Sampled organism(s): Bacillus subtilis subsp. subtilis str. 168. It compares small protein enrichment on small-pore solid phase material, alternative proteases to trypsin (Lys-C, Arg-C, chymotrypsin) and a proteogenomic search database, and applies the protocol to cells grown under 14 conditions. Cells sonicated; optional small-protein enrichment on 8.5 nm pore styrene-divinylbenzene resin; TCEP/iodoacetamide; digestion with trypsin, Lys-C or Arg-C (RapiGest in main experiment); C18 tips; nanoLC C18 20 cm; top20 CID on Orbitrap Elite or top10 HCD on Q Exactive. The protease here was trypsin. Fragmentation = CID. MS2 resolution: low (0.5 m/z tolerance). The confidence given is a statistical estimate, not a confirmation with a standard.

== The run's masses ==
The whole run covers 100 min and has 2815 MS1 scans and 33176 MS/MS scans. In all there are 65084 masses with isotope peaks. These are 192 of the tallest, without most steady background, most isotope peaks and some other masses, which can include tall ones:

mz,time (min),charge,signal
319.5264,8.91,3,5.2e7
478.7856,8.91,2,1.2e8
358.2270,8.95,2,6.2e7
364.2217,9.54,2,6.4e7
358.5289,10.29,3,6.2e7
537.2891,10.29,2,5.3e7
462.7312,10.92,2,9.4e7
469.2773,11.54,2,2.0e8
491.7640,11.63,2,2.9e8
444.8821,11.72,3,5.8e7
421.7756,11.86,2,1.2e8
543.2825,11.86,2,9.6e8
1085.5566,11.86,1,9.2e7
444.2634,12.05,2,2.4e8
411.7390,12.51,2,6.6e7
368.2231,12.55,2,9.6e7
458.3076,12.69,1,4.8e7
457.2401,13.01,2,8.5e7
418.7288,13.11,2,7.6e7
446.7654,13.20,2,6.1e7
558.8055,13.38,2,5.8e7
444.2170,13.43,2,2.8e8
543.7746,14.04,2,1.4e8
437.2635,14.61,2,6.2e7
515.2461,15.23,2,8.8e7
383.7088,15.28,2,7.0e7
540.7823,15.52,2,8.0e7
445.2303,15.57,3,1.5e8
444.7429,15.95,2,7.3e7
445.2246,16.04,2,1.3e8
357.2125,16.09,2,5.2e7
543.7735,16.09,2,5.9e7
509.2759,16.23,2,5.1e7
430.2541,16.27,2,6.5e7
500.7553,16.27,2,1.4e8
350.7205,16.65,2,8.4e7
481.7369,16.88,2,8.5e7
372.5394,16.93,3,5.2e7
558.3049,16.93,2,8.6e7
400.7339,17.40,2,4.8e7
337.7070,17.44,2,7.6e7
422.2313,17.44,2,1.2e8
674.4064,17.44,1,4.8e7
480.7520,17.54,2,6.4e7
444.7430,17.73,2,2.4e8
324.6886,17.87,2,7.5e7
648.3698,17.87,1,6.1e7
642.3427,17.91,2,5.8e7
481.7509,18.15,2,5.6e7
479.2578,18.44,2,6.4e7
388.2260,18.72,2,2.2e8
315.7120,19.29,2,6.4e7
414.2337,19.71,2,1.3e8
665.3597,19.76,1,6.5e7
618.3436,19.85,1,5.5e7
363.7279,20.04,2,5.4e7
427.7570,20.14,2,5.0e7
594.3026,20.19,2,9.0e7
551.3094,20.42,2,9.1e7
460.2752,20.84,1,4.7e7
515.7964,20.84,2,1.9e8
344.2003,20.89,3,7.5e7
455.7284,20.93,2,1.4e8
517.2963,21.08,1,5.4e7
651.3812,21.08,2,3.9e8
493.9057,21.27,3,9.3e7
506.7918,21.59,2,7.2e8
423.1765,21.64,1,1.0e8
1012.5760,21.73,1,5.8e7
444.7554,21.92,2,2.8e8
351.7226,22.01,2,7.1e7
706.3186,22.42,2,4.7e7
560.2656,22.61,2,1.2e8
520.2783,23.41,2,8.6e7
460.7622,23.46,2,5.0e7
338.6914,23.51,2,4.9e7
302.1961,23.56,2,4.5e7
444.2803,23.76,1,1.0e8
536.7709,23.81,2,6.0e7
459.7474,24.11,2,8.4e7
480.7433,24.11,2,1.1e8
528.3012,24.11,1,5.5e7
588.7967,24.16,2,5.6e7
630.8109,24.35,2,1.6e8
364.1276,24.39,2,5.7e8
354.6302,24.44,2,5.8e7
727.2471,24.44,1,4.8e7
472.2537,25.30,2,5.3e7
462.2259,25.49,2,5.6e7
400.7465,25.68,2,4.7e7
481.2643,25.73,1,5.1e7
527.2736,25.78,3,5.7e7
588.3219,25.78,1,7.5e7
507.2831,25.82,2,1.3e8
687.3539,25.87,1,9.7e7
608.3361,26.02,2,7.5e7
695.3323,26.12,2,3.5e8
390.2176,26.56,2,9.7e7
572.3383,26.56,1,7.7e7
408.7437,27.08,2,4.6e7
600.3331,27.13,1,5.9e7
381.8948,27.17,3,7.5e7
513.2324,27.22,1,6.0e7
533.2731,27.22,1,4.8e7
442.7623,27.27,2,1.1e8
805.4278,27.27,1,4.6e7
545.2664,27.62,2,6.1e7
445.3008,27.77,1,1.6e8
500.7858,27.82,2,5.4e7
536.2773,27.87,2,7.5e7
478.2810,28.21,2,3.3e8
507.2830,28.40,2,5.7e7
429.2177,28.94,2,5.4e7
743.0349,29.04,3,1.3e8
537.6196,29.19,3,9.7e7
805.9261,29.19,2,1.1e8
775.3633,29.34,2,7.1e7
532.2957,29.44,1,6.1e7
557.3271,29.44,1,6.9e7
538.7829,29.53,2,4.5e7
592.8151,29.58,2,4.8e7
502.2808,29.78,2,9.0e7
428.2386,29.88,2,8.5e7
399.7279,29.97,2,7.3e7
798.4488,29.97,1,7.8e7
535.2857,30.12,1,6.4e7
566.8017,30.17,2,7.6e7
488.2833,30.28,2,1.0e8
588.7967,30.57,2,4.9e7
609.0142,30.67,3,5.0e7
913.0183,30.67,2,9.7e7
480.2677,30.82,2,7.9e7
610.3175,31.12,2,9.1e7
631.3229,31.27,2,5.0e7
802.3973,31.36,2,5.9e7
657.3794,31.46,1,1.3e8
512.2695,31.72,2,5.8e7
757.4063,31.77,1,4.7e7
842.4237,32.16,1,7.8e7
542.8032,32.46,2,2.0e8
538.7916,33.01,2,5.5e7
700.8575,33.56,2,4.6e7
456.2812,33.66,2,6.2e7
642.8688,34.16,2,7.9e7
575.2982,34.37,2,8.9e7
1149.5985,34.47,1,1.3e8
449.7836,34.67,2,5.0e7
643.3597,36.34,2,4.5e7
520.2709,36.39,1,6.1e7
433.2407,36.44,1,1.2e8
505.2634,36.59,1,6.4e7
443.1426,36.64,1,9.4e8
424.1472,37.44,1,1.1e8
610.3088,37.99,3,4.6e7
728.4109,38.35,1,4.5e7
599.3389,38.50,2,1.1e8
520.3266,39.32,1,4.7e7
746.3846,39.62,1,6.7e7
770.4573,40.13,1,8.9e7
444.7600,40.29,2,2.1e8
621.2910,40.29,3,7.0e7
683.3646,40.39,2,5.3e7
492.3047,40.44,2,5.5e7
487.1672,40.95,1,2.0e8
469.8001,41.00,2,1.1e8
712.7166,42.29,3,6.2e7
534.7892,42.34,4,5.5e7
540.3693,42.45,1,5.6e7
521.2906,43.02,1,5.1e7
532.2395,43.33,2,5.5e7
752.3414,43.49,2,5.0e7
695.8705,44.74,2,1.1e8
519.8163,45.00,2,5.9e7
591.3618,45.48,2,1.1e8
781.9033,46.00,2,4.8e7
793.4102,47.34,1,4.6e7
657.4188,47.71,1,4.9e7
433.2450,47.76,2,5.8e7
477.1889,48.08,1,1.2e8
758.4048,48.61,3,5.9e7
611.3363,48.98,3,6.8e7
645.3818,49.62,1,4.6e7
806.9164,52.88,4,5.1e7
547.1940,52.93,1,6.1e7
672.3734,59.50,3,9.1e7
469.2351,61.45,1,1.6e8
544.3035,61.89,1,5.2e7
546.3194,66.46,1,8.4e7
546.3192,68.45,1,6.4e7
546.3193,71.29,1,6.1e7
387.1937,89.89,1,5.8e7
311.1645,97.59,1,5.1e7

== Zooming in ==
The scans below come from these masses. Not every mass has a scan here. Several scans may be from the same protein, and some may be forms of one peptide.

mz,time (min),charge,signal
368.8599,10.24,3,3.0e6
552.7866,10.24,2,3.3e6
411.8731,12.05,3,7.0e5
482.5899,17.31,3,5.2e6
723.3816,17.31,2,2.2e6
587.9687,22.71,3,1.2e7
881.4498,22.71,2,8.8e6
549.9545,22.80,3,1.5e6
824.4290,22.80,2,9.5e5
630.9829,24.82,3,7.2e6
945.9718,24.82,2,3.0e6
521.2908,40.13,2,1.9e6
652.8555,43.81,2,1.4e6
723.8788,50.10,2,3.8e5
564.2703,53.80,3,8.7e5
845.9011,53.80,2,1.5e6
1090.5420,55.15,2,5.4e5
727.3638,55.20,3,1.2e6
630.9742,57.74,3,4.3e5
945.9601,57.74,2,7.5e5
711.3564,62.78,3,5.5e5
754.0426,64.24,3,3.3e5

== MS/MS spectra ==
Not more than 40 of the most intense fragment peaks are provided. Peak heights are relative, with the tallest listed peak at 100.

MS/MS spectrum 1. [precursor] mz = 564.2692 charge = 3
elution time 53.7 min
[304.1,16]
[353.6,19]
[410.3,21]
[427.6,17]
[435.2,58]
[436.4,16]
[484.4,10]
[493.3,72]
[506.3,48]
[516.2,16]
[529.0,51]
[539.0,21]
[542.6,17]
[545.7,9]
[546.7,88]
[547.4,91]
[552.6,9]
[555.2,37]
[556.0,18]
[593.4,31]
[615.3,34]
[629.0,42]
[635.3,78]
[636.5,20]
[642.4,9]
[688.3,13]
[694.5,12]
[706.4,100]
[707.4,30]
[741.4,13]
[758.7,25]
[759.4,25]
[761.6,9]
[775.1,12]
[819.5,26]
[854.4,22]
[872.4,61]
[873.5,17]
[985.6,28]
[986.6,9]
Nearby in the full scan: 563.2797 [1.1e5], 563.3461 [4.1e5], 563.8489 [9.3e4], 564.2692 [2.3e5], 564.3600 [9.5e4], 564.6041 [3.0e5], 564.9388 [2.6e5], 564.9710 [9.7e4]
What each peak is:
304.1 → y2
410.3 → y7++
435.2 → y3
484.4 → b10-H2O++
493.3 → b10++
506.3 → y4
516.2 → b5
529.0 → b11++
539.0 → y10++
593.4 → b12++
615.3 → b6
629.0 → b13++
635.3 → y5
636.5 → y5 iso1
688.3 → y6-H2O
694.5 → b14++
706.4 → y6
707.4 → y6 iso1
775.1 → y14++
819.5 → y7
854.4 → b9-H2O
872.4 → b9
873.5 → b9 iso1
985.6 → b10
986.6 → b10 iso1
Match: AADEEVGSLIAEAMER
Conf.: 99%
Could also be: nothing close
From: Chaperonin GroEL (groEL, P28598)

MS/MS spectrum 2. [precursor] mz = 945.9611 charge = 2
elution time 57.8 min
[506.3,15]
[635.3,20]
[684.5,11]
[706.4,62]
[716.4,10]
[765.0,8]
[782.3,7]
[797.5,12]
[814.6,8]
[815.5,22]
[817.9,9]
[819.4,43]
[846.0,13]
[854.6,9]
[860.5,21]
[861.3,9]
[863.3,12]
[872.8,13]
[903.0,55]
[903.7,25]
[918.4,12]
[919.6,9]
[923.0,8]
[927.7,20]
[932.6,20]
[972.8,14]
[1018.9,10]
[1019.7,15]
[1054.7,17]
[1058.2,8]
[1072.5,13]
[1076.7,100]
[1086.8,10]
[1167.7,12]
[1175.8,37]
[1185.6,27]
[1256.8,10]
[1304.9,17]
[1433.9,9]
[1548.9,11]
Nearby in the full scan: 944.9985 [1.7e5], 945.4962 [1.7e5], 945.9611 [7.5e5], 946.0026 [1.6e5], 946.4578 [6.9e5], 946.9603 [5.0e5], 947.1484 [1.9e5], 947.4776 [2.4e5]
Compared with scan 1, this peptide measures about 200.12 Da heavier. Recurring here: scan 1's y4, y5, y6 and y7. Moved by the same mass: that scan's b5 to 716.4 (b7 here), b6 to 815.5 (b8 here), b9 to 1072.5 (b11 here), b10 to 1185.6 (b12 here).
What each peak is:
506.3 → y4
635.3 → y5
706.4 → y6
716.4 → b7
797.5 → b8-H2O
815.5 → b8
819.4 → y7
846.0 → y16++
854.6 → b9-H2O
932.6 → y8
1019.7 → y9
1054.7 → b11-H2O
1072.5 → b11
1076.7 → y10
1167.7 → b12-H2O
1175.8 → y11
1185.6 → b12
1256.8 → b13
1304.9 → y12
1433.9 → y13
1548.9 → y14
Match: ISAADEEVGSLIAEAMER
Conf.: 99%
Could also be: nothing close
From: Chaperonin GroEL (groEL, P28598)

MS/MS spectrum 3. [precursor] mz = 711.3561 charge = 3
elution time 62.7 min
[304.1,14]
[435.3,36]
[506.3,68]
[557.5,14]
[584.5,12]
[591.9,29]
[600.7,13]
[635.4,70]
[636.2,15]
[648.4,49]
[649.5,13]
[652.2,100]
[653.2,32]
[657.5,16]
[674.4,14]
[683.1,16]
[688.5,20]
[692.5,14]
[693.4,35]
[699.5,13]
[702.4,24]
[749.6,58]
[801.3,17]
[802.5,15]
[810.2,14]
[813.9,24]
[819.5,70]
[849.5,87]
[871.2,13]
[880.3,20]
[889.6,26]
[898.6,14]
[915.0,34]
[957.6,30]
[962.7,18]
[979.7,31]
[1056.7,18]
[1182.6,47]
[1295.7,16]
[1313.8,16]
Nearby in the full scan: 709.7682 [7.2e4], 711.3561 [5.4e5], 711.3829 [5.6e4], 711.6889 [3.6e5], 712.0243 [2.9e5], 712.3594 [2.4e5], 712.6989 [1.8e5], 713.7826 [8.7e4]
Relative to scan 2, the neutral mass is about 241.14 Da heavier. Recurring here: that scan's y4, y5 and y7. Moved by the same mass: scan 2's b7 to 957.6 (b10 here), b8 to 1056.7 (b11 here), b11 to 1313.8 (b14 here).
What each peak is:
304.1 → y2
435.3 → y3
506.3 → y4
557.5 → b12++
584.5 → b7
591.9 → b13-H2O++
600.7 → b13++
635.4 → y5
636.2 → y5 iso1
648.4 → b14-H2O++
657.5 → b14++
688.5 → y6-H2O
699.5 → b8
749.6 → b16++
813.9 → b17++
819.5 → y7
849.5 → b18++
889.6 → y17++
915.0 → b19++
957.6 → b10
979.7 → b20++
1056.7 → b11
1295.7 → b14-H2O
1313.8 → b14
Match: VAAISAADEEVGSLIAEAMER
Conf.: 99%
Could also be: nothing close
From: Chaperonin GroEL (groEL, P28598)

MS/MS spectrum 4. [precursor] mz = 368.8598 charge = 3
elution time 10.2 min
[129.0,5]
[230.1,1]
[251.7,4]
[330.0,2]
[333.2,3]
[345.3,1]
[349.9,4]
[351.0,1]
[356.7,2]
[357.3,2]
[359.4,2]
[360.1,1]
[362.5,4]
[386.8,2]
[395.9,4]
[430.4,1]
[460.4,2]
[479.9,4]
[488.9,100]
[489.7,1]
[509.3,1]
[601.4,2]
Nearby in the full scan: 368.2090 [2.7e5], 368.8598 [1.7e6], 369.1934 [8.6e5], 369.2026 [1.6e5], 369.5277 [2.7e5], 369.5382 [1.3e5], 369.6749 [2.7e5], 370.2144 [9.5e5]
What each peak is:
129.0 → b2
333.2 → y3
349.9 → y10+++
395.9 → y7++
460.4 → y8++
479.9 → y9-H2O++
488.9 → y9++
Match: GAGETDKISAR
Conf.: 99%
Could also be: nothing close
From: Chaperonin GroEL (groEL, P28598)

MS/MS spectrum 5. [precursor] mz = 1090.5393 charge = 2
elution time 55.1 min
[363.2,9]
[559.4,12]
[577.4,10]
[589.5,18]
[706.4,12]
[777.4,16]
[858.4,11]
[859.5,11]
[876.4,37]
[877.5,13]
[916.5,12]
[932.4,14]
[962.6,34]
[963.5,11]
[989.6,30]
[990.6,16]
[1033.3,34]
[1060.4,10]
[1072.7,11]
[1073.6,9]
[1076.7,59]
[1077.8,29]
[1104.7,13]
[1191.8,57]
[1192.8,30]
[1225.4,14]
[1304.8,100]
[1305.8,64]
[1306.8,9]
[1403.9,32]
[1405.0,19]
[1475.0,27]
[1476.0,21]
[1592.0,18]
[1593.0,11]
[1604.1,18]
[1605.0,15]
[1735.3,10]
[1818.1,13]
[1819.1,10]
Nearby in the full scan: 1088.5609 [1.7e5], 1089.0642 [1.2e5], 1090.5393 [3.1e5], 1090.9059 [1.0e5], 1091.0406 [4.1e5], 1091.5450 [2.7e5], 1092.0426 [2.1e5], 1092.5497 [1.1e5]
What each peak is:
363.2 → y3
559.4 → b5-H2O
577.4 → b5
589.5 → y5
706.4 → b6
777.4 → b7
858.4 → b8-H2O
876.4 → b8
877.5 → b8 iso1
932.4 → y16++
962.6 → y8
963.5 → y8 iso1
989.6 → b9
990.6 → b9 iso1
1033.3 → y18++
1076.7 → y9
1077.8 → y9 iso1
1104.7 → b10
1191.8 → y10
1192.8 → y10 iso1
1304.8 → y11
1305.8 → y11 iso1
1403.9 → y12
1405.0 → y12 iso1
1475.0 → y13
1476.0 → y13 iso1
1592.0 → b14
1593.0 → b14 iso1
1604.1 → y14
1605.0 → y14 iso1
1818.1 → b16
1819.1 → b16 iso1
Match: DSDKMEAVLDNPYILITDK
Conf.: 99%
Could also be: nothing close
From: Chaperonin GroEL (groEL, P28598)

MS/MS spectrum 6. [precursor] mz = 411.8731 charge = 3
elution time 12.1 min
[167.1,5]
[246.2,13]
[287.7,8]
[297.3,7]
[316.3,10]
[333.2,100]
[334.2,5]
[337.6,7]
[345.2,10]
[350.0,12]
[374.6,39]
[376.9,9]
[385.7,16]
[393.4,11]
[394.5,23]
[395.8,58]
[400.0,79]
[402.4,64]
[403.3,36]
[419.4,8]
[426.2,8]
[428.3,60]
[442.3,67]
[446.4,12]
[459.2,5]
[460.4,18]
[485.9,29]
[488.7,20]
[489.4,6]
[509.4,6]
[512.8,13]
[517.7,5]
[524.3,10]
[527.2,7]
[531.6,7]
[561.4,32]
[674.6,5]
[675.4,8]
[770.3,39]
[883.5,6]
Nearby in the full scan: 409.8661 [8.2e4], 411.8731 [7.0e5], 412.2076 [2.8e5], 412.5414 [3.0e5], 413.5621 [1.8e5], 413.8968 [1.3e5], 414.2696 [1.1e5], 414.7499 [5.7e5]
Relative to scan 4, the neutral mass is about 129.04 Da heavier. Shared peaks include that scan's y3, y7++, y8++, y9++ and y10+++.
What each peak is:
167.1 → y3++
246.2 → y2
287.7 → y5++
297.3 → b4-H2O
333.2 → y3
345.2 → y6++
350.0 → y10+++
385.7 → b8-H2O++
394.5 → b8++
395.8 → y7++
426.2 → b5-H2O
442.3 → b9-H2O++
446.4 → y4
460.4 → y8++
485.9 → b10-H2O++
488.7 → y9++
524.3 → y10++
527.2 → b6-H2O
883.5 → b9-H2O
Match: EGAGETDKISAR
Conf.: 99%
Could also be: nothing close
From: Chaperonin GroEL (groEL, P28598)

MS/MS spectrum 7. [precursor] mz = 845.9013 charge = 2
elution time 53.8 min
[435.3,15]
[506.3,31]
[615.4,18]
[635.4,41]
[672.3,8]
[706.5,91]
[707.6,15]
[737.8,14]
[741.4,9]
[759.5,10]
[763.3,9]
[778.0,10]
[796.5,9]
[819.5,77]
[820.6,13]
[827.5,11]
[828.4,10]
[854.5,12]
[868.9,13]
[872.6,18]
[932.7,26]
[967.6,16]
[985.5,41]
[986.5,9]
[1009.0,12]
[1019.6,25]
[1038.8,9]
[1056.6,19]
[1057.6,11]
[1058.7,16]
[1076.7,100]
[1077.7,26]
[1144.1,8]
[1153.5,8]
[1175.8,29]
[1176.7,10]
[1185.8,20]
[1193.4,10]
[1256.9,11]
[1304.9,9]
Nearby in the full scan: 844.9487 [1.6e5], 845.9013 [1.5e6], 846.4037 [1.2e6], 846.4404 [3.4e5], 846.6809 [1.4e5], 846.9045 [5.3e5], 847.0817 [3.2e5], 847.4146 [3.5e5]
Same neutral mass as scan 1, at another charge and at about the same time. The peaks in common include that scan's b6, b9, b10, y3, y4, y5, y6 and y7.
What each peak is:
435.3 → y3
506.3 → y4
615.4 → b6
635.4 → y5
672.3 → b7
706.5 → y6
707.6 → y6 iso1
741.4 → b8-H2O
759.5 → b8
819.5 → y7
820.6 → y7 iso1
854.5 → b9-H2O
872.6 → b9
932.7 → y8
967.6 → b10-H2O
985.5 → b10
986.5 → b10 iso1
1019.6 → y9
1056.6 → b11
1057.6 → b11 iso1
1076.7 → y10
1077.7 → y10 iso1
1175.8 → y11
1176.7 → y11 iso1
1185.8 → b12
1256.9 → b13
1304.9 → y12
Match: AADEEVGSLIAEAMER
Conf.: 99%
Could also be: nothing close
From: Chaperonin GroEL (groEL, P28598)

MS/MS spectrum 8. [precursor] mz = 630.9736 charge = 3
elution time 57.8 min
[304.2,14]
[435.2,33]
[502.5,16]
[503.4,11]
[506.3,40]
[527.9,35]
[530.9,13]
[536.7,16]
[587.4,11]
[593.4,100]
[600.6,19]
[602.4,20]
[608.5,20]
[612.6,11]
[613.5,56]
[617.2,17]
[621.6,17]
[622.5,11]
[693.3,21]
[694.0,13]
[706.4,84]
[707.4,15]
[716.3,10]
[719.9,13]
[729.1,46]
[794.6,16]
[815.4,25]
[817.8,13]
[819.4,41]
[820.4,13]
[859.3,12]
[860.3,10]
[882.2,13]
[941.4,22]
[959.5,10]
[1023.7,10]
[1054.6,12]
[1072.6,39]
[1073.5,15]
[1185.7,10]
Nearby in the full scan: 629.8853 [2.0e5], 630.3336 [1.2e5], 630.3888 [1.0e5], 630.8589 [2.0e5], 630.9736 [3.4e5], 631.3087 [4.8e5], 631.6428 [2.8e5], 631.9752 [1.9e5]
Same neutral mass as scan 2, in a different charge state and at about the same time. Recurring here: that scan's b7, b8, b11, b12, y4, y6 and y7.
What each peak is:
304.2 → y2
435.2 → y3
506.3 → y4
527.9 → b11-H2O++
536.7 → b11++
587.4 → b6
593.4 → b12++
617.2 → y5-H2O
693.3 → b14++
706.4 → y6
707.4 → y6 iso1
716.3 → b7
719.9 → b15-H2O++
729.1 → b15++
794.6 → b16++
815.4 → b8
819.4 → y7
820.4 → y7 iso1
859.3 → b17++
941.4 → b10-H2O
959.5 → b10
1072.6 → b11
1073.5 → b11 iso1
1185.7 → b12
Match: ISAADEEVGSLIAEAMER
Conf.: 99%
Could also be: nothing close
From: Chaperonin GroEL (groEL, P28598)

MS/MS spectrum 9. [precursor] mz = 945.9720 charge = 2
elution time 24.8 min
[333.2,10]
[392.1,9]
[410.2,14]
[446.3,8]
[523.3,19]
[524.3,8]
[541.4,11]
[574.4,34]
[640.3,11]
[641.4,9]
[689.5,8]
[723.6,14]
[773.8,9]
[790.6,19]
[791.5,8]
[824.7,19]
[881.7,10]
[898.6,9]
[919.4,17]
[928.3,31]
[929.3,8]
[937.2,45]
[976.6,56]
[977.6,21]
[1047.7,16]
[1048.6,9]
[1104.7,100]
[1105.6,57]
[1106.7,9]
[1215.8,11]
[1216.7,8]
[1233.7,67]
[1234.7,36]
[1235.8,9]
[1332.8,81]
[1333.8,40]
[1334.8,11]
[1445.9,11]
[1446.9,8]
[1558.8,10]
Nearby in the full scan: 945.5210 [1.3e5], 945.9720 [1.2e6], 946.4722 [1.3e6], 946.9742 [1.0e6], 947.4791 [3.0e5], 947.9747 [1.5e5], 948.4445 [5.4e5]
What each peak is:
333.2 → y3
446.3 → b4 or y4
541.4 → b5-H2O
574.4 → y5
640.3 → b6-H2O
689.5 → y6
723.6 → y14++ or b14++
790.6 → y7
791.5 → y7 iso1
824.7 → y16++
881.7 → y17++
898.6 → b9-NH3
937.2 → precursor-H2O++
976.6 → y9
977.6 → y9 iso1
1047.7 → y10
1048.6 → y10 iso1
1104.7 → y11
1105.6 → y11 iso1
1215.8 → y12-H2O
1233.7 → y12
1234.7 → y12 iso1
1332.8 → y13
1333.8 → y13 iso1
1445.9 → y14
1446.9 → y14 iso1
1558.8 → b15
Match: ENTTIVEGAGETDKISAR
Conf.: 99%
Could also be: nothing close
From: Chaperonin GroEL (groEL, P28598)

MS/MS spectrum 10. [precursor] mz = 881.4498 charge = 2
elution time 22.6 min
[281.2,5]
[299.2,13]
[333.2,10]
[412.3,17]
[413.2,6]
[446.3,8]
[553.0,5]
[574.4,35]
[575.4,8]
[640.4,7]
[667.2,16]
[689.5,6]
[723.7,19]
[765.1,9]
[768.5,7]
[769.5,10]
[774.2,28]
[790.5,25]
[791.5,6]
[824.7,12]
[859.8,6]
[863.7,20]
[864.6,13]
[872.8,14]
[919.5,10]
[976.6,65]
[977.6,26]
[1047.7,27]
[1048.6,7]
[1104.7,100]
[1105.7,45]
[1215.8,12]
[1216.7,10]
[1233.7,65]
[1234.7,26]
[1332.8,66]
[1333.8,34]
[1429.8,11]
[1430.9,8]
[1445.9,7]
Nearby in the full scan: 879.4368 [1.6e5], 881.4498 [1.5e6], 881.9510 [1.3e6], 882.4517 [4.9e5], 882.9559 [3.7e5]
Relative to scan 9, this peptide measures about 129.04 Da lighter. Shared peaks include that scan's y7, y9, y10, y11, y12, y13, y14 and y16++. Moved by the same mass: scan 9's b15 to 1429.8 (b14 here).
What each peak is:
299.2 → b3-H2O
333.2 → y3
412.3 → b4-H2O
446.3 → y4
553.0 → y11++
574.4 → y5
575.4 → y5 iso1
640.4 → b6-H2O
667.2 → y13++
689.5 → y6
723.7 → y14++
765.1 → y15-H2O++
768.5 → b8-H2O
769.5 → b8-NH3
774.2 → y15++
790.5 → y7
791.5 → y7 iso1
824.7 → y16++
872.8 → precursor-H2O++
919.5 → y8
976.6 → y9
977.6 → y9 iso1
1047.7 → y10
1048.6 → y10 iso1
1104.7 → y11
1105.7 → y11 iso1
1215.8 → y12-H2O
1233.7 → y12
1234.7 → y12 iso1
1332.8 → y13
1333.8 → y13 iso1
1429.8 → b14
1430.9 → b14 iso1
1445.9 → y14
Match: NTTIVEGAGETDKISAR
Conf.: 99%
Could also be: nothing close
From: Chaperonin GroEL (groEL, P28598)

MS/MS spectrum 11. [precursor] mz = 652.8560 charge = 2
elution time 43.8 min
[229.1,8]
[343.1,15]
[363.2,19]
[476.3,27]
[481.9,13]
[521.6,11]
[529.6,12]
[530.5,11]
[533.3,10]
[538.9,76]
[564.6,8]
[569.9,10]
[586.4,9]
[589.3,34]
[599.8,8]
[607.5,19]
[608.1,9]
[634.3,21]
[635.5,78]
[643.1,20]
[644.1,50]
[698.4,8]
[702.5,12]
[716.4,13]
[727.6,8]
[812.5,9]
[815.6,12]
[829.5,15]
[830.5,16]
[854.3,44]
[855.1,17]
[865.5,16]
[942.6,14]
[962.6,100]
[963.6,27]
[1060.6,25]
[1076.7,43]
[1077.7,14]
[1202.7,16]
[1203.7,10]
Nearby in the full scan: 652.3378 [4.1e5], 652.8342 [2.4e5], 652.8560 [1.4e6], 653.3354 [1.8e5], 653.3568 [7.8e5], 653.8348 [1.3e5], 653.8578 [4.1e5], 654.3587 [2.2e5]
Against scan 5, the neutral mass is about 875.37 Da lighter. Recurring here: that scan's y3, y5, y8 and y9. Shifted by that mass: scan 5's b10 to 229.1 (b2 here), b14 to 716.4 (b6 here), b16 to 942.6 (b8 here).
What each peak is:
229.1 → b2
343.1 → b3
363.2 → y3
476.3 → y4
481.9 → y8++
538.9 → y9++
589.3 → y5
644.1 → precursor-H2O++
698.4 → b6-H2O
702.5 → y6
716.4 → b6
812.5 → b7-NH3
829.5 → b7
865.5 → y7
942.6 → b8
962.6 → y8
963.6 → y8 iso1
1076.7 → y9
1077.7 → y9 iso1
Match: LDNPYILITDK
Conf.: 99%
Could also be: nothing close
From: Chaperonin GroEL (groEL, P28598)

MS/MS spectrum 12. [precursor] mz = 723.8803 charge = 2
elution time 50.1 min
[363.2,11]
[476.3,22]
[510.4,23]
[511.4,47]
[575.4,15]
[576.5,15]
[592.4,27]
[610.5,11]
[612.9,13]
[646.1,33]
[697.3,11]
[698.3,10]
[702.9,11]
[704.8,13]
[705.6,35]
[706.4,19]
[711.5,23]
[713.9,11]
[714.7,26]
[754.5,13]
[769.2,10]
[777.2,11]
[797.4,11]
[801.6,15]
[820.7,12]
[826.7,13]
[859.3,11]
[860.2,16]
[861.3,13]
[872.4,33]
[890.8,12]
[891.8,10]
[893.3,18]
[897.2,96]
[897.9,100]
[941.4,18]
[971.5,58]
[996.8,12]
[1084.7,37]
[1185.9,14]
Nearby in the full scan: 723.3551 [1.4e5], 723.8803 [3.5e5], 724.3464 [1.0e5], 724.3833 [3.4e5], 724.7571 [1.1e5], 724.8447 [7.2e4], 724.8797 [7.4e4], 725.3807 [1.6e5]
What each peak is:
363.2 → y4
476.3 → y5
575.4 → y6
646.1 → y7
801.6 → b7
872.4 → b8
971.5 → b9
1084.7 → b10
1185.9 → b11
Match: KAMLEDIAVLTGGE
Conf.: 85%
Could also be: something else 15%
From: Chaperonin GroEL (groEL, P28598)

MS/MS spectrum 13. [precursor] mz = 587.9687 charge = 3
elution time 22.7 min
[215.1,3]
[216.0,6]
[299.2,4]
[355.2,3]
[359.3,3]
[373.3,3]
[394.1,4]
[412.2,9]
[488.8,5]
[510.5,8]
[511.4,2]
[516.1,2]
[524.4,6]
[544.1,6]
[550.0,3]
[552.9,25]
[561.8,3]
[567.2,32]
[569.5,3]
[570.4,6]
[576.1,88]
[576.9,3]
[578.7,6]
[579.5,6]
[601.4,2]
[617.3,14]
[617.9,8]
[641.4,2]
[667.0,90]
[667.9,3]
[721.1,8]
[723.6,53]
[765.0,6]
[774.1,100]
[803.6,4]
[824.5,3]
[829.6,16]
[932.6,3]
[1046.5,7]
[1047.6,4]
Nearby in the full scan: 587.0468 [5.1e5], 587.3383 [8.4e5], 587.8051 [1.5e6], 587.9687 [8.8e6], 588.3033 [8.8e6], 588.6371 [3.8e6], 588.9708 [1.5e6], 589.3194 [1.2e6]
Same neutral mass as scan 10, at another charge and at about the same time. The peaks in common include scan 10's y11++, y13++, y14++, y15++ and y16++.
What each peak is:
216.0 → b2
299.2 → b3-H2O
412.2 → b4-H2O or y12+++
488.8 → y9++
510.5 → y15-H2O+++
524.4 → y10++
552.9 → y11++
617.3 → y12++
641.4 → b6-NH3
667.0 → y13++
723.6 → y14++
774.1 → y15++
824.5 → y16++
Match: NTTIVEGAGETDKISAR
Conf.: 99%
Could also be: nothing close
From: Chaperonin GroEL (groEL, P28598)

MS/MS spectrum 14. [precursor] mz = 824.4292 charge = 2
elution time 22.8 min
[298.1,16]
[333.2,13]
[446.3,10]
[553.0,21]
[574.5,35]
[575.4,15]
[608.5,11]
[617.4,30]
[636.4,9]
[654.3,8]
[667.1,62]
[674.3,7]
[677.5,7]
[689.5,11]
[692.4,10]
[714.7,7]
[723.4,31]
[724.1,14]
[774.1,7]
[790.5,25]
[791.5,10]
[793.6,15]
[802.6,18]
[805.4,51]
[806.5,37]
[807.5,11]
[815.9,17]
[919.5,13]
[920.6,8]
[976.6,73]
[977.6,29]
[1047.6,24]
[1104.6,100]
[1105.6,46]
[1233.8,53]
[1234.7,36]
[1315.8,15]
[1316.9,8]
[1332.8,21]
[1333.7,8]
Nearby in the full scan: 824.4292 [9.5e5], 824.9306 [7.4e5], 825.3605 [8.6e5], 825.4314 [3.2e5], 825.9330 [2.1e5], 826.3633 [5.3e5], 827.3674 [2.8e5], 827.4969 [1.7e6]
Against scan 13, this peptide measures about 114.04 Da lighter. Recurring here: scan 13's y11++, y12++, y13++, y14++ and y15++.
What each peak is:
298.1 → b3-H2O
333.2 → y3
446.3 → y4
553.0 → y11++
574.5 → y5
575.4 → y5 iso1
608.5 → y12-H2O++
617.4 → y12++
654.3 → b7-H2O
667.1 → y13++
689.5 → y6
714.7 → y14-H2O++
723.4 → y14++
774.1 → y15++
790.5 → y7
791.5 → y7 iso1
919.5 → y8
920.6 → y8 iso1
976.6 → y9
977.6 → y9 iso1
1047.6 → y10
1104.6 → y11
1105.6 → y11 iso1
1233.8 → y12
1234.7 → y12 iso1
1315.8 → b13
1316.9 → b13 iso1
1332.8 → y13
1333.7 → y13 iso1
Match: TTIVEGAGETDKISAR
Conf.: 99%
Could also be: nothing close
From: Chaperonin GroEL (groEL, P28598)

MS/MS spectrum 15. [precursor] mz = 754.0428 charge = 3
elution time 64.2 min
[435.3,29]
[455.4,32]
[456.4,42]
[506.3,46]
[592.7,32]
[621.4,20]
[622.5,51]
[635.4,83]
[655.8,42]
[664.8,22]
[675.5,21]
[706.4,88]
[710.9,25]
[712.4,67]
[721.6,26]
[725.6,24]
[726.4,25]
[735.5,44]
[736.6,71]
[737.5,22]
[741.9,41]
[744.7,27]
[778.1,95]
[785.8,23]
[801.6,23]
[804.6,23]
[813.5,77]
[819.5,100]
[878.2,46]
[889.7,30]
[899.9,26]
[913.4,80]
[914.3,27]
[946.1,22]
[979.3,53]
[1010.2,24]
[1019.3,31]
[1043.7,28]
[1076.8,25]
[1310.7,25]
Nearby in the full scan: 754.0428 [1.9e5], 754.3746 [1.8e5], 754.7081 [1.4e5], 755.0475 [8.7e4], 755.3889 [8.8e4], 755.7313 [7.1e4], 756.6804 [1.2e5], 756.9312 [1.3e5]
Compared with scan 3, this peptide measures about 128.06 Da heavier. Recurring here: scan 3's y3, y4, y5, y7 and y17++. Shifted by that mass, divided by the ion's charge: that scan's b7 to 712.4 (b8 here), b12++ to 621.4 (b13++ here), b13++ to 664.8 (b14++ here), b14++ to 721.6 (b15++ here), b16++ to 813.5 (b17++ here).
What each peak is:
435.3 → y3
506.3 → y4
592.7 → b12++
621.4 → b13++
635.4 → y5
664.8 → b14++
706.4 → y6
712.4 → b8
721.6 → b15++
778.1 → b16++
801.6 → y15-H2O++ or y7-H2O
804.6 → b17-H2O++
813.5 → b17++
819.5 → y7
878.2 → b18++
889.7 → y17++
913.4 → b19++
946.1 → y18++
979.3 → b20++
1043.7 → b21++
1076.8 → y10
1310.7 → b14-H2O
Match: QVAAISAADEEVGSLIAEAMER
Conf.: 90%
Could also be: nothing close
From: Chaperonin GroEL (groEL, P28598)

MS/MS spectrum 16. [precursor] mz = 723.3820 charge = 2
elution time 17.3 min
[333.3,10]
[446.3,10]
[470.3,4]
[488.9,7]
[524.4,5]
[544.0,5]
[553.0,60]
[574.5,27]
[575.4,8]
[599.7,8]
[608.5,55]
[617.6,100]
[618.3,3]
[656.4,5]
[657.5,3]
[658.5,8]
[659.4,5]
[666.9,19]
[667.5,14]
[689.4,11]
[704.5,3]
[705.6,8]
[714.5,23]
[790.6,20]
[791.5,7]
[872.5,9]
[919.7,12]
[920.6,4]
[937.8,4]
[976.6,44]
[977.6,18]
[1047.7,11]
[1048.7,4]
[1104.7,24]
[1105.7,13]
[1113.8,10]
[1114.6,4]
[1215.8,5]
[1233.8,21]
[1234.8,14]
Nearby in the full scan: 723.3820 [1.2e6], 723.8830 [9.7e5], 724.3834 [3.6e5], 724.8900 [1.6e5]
Against scan 14, the neutral mass is about 202.09 Da lighter. The peaks in common include scan 14's y8, y9, y10, y11, y11++, y12, y12++ and y13++. Moved by the same mass: that scan's b13 to 1113.8 (b11 here).
What each peak is:
333.3 → y3
446.3 → y4
470.3 → b5
488.9 → y9++
524.4 → y10++
544.0 → y11-H2O++
553.0 → y11++
574.5 → y5
575.4 → y5 iso1
608.5 → y12-H2O++
617.6 → y12++
656.4 → b7
666.9 → y13++
689.4 → y6
714.5 → precursor-H2O++
790.6 → y7
791.5 → y7 iso1
872.5 → b9
919.7 → y8
920.6 → y8 iso1
976.6 → y9
977.6 → y9 iso1
1047.7 → y10
1048.7 → y10 iso1
1104.7 → y11
1105.7 → y11 iso1
1113.8 → b11
1114.6 → b11 iso1
1215.8 → y12-H2O
1233.8 → y12
1234.8 → y12 iso1
Match: IVEGAGETDKISAR
Conf.: 99%
Could also be: nothing close
From: Chaperonin GroEL (groEL, P28598)

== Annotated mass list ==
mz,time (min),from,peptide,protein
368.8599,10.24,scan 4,GAGETDKISAR,groEL
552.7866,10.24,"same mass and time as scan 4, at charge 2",GAGETDKISAR,groEL
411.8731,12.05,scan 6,EGAGETDKISAR,groEL
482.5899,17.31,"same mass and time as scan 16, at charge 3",IVEGAGETDKISAR,groEL
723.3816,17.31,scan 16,IVEGAGETDKISAR,groEL
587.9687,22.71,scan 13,NTTIVEGAGETDKISAR,groEL
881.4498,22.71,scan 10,NTTIVEGAGETDKISAR,groEL
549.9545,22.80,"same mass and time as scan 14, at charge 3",TTIVEGAGETDKISAR,groEL
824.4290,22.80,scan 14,TTIVEGAGETDKISAR,groEL
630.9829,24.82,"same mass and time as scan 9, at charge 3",ENTTIVEGAGETDKISAR,groEL
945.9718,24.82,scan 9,ENTTIVEGAGETDKISAR,groEL
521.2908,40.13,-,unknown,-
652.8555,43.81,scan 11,LDNPYILITDK,groEL
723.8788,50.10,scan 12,KAMLEDIAVLTGGE,groEL
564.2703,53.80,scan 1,AADEEVGSLIAEAMER,groEL
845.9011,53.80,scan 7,AADEEVGSLIAEAMER,groEL
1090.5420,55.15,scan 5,DSDKMEAVLDNPYILITDK,groEL
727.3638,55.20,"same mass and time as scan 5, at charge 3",DSDKMEAVLDNPYILITDK,groEL
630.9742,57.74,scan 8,ISAADEEVGSLIAEAMER,groEL
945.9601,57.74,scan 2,ISAADEEVGSLIAEAMER,groEL
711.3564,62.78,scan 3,VAAISAADEEVGSLIAEAMER,groEL
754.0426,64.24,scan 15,QVAAISAADEEVGSLIAEAMER,groEL

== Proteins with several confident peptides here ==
- Scans 1, 2, 3, 4, 5, 6, 7, 8, 9, 10, 11, 12, 13, 14, 15 and 16: 13 peptides of Chaperonin GroEL (groEL, P28598). These scans cover residues 145-166, 205-223, 284-297 and 326-343 of its 544 residues.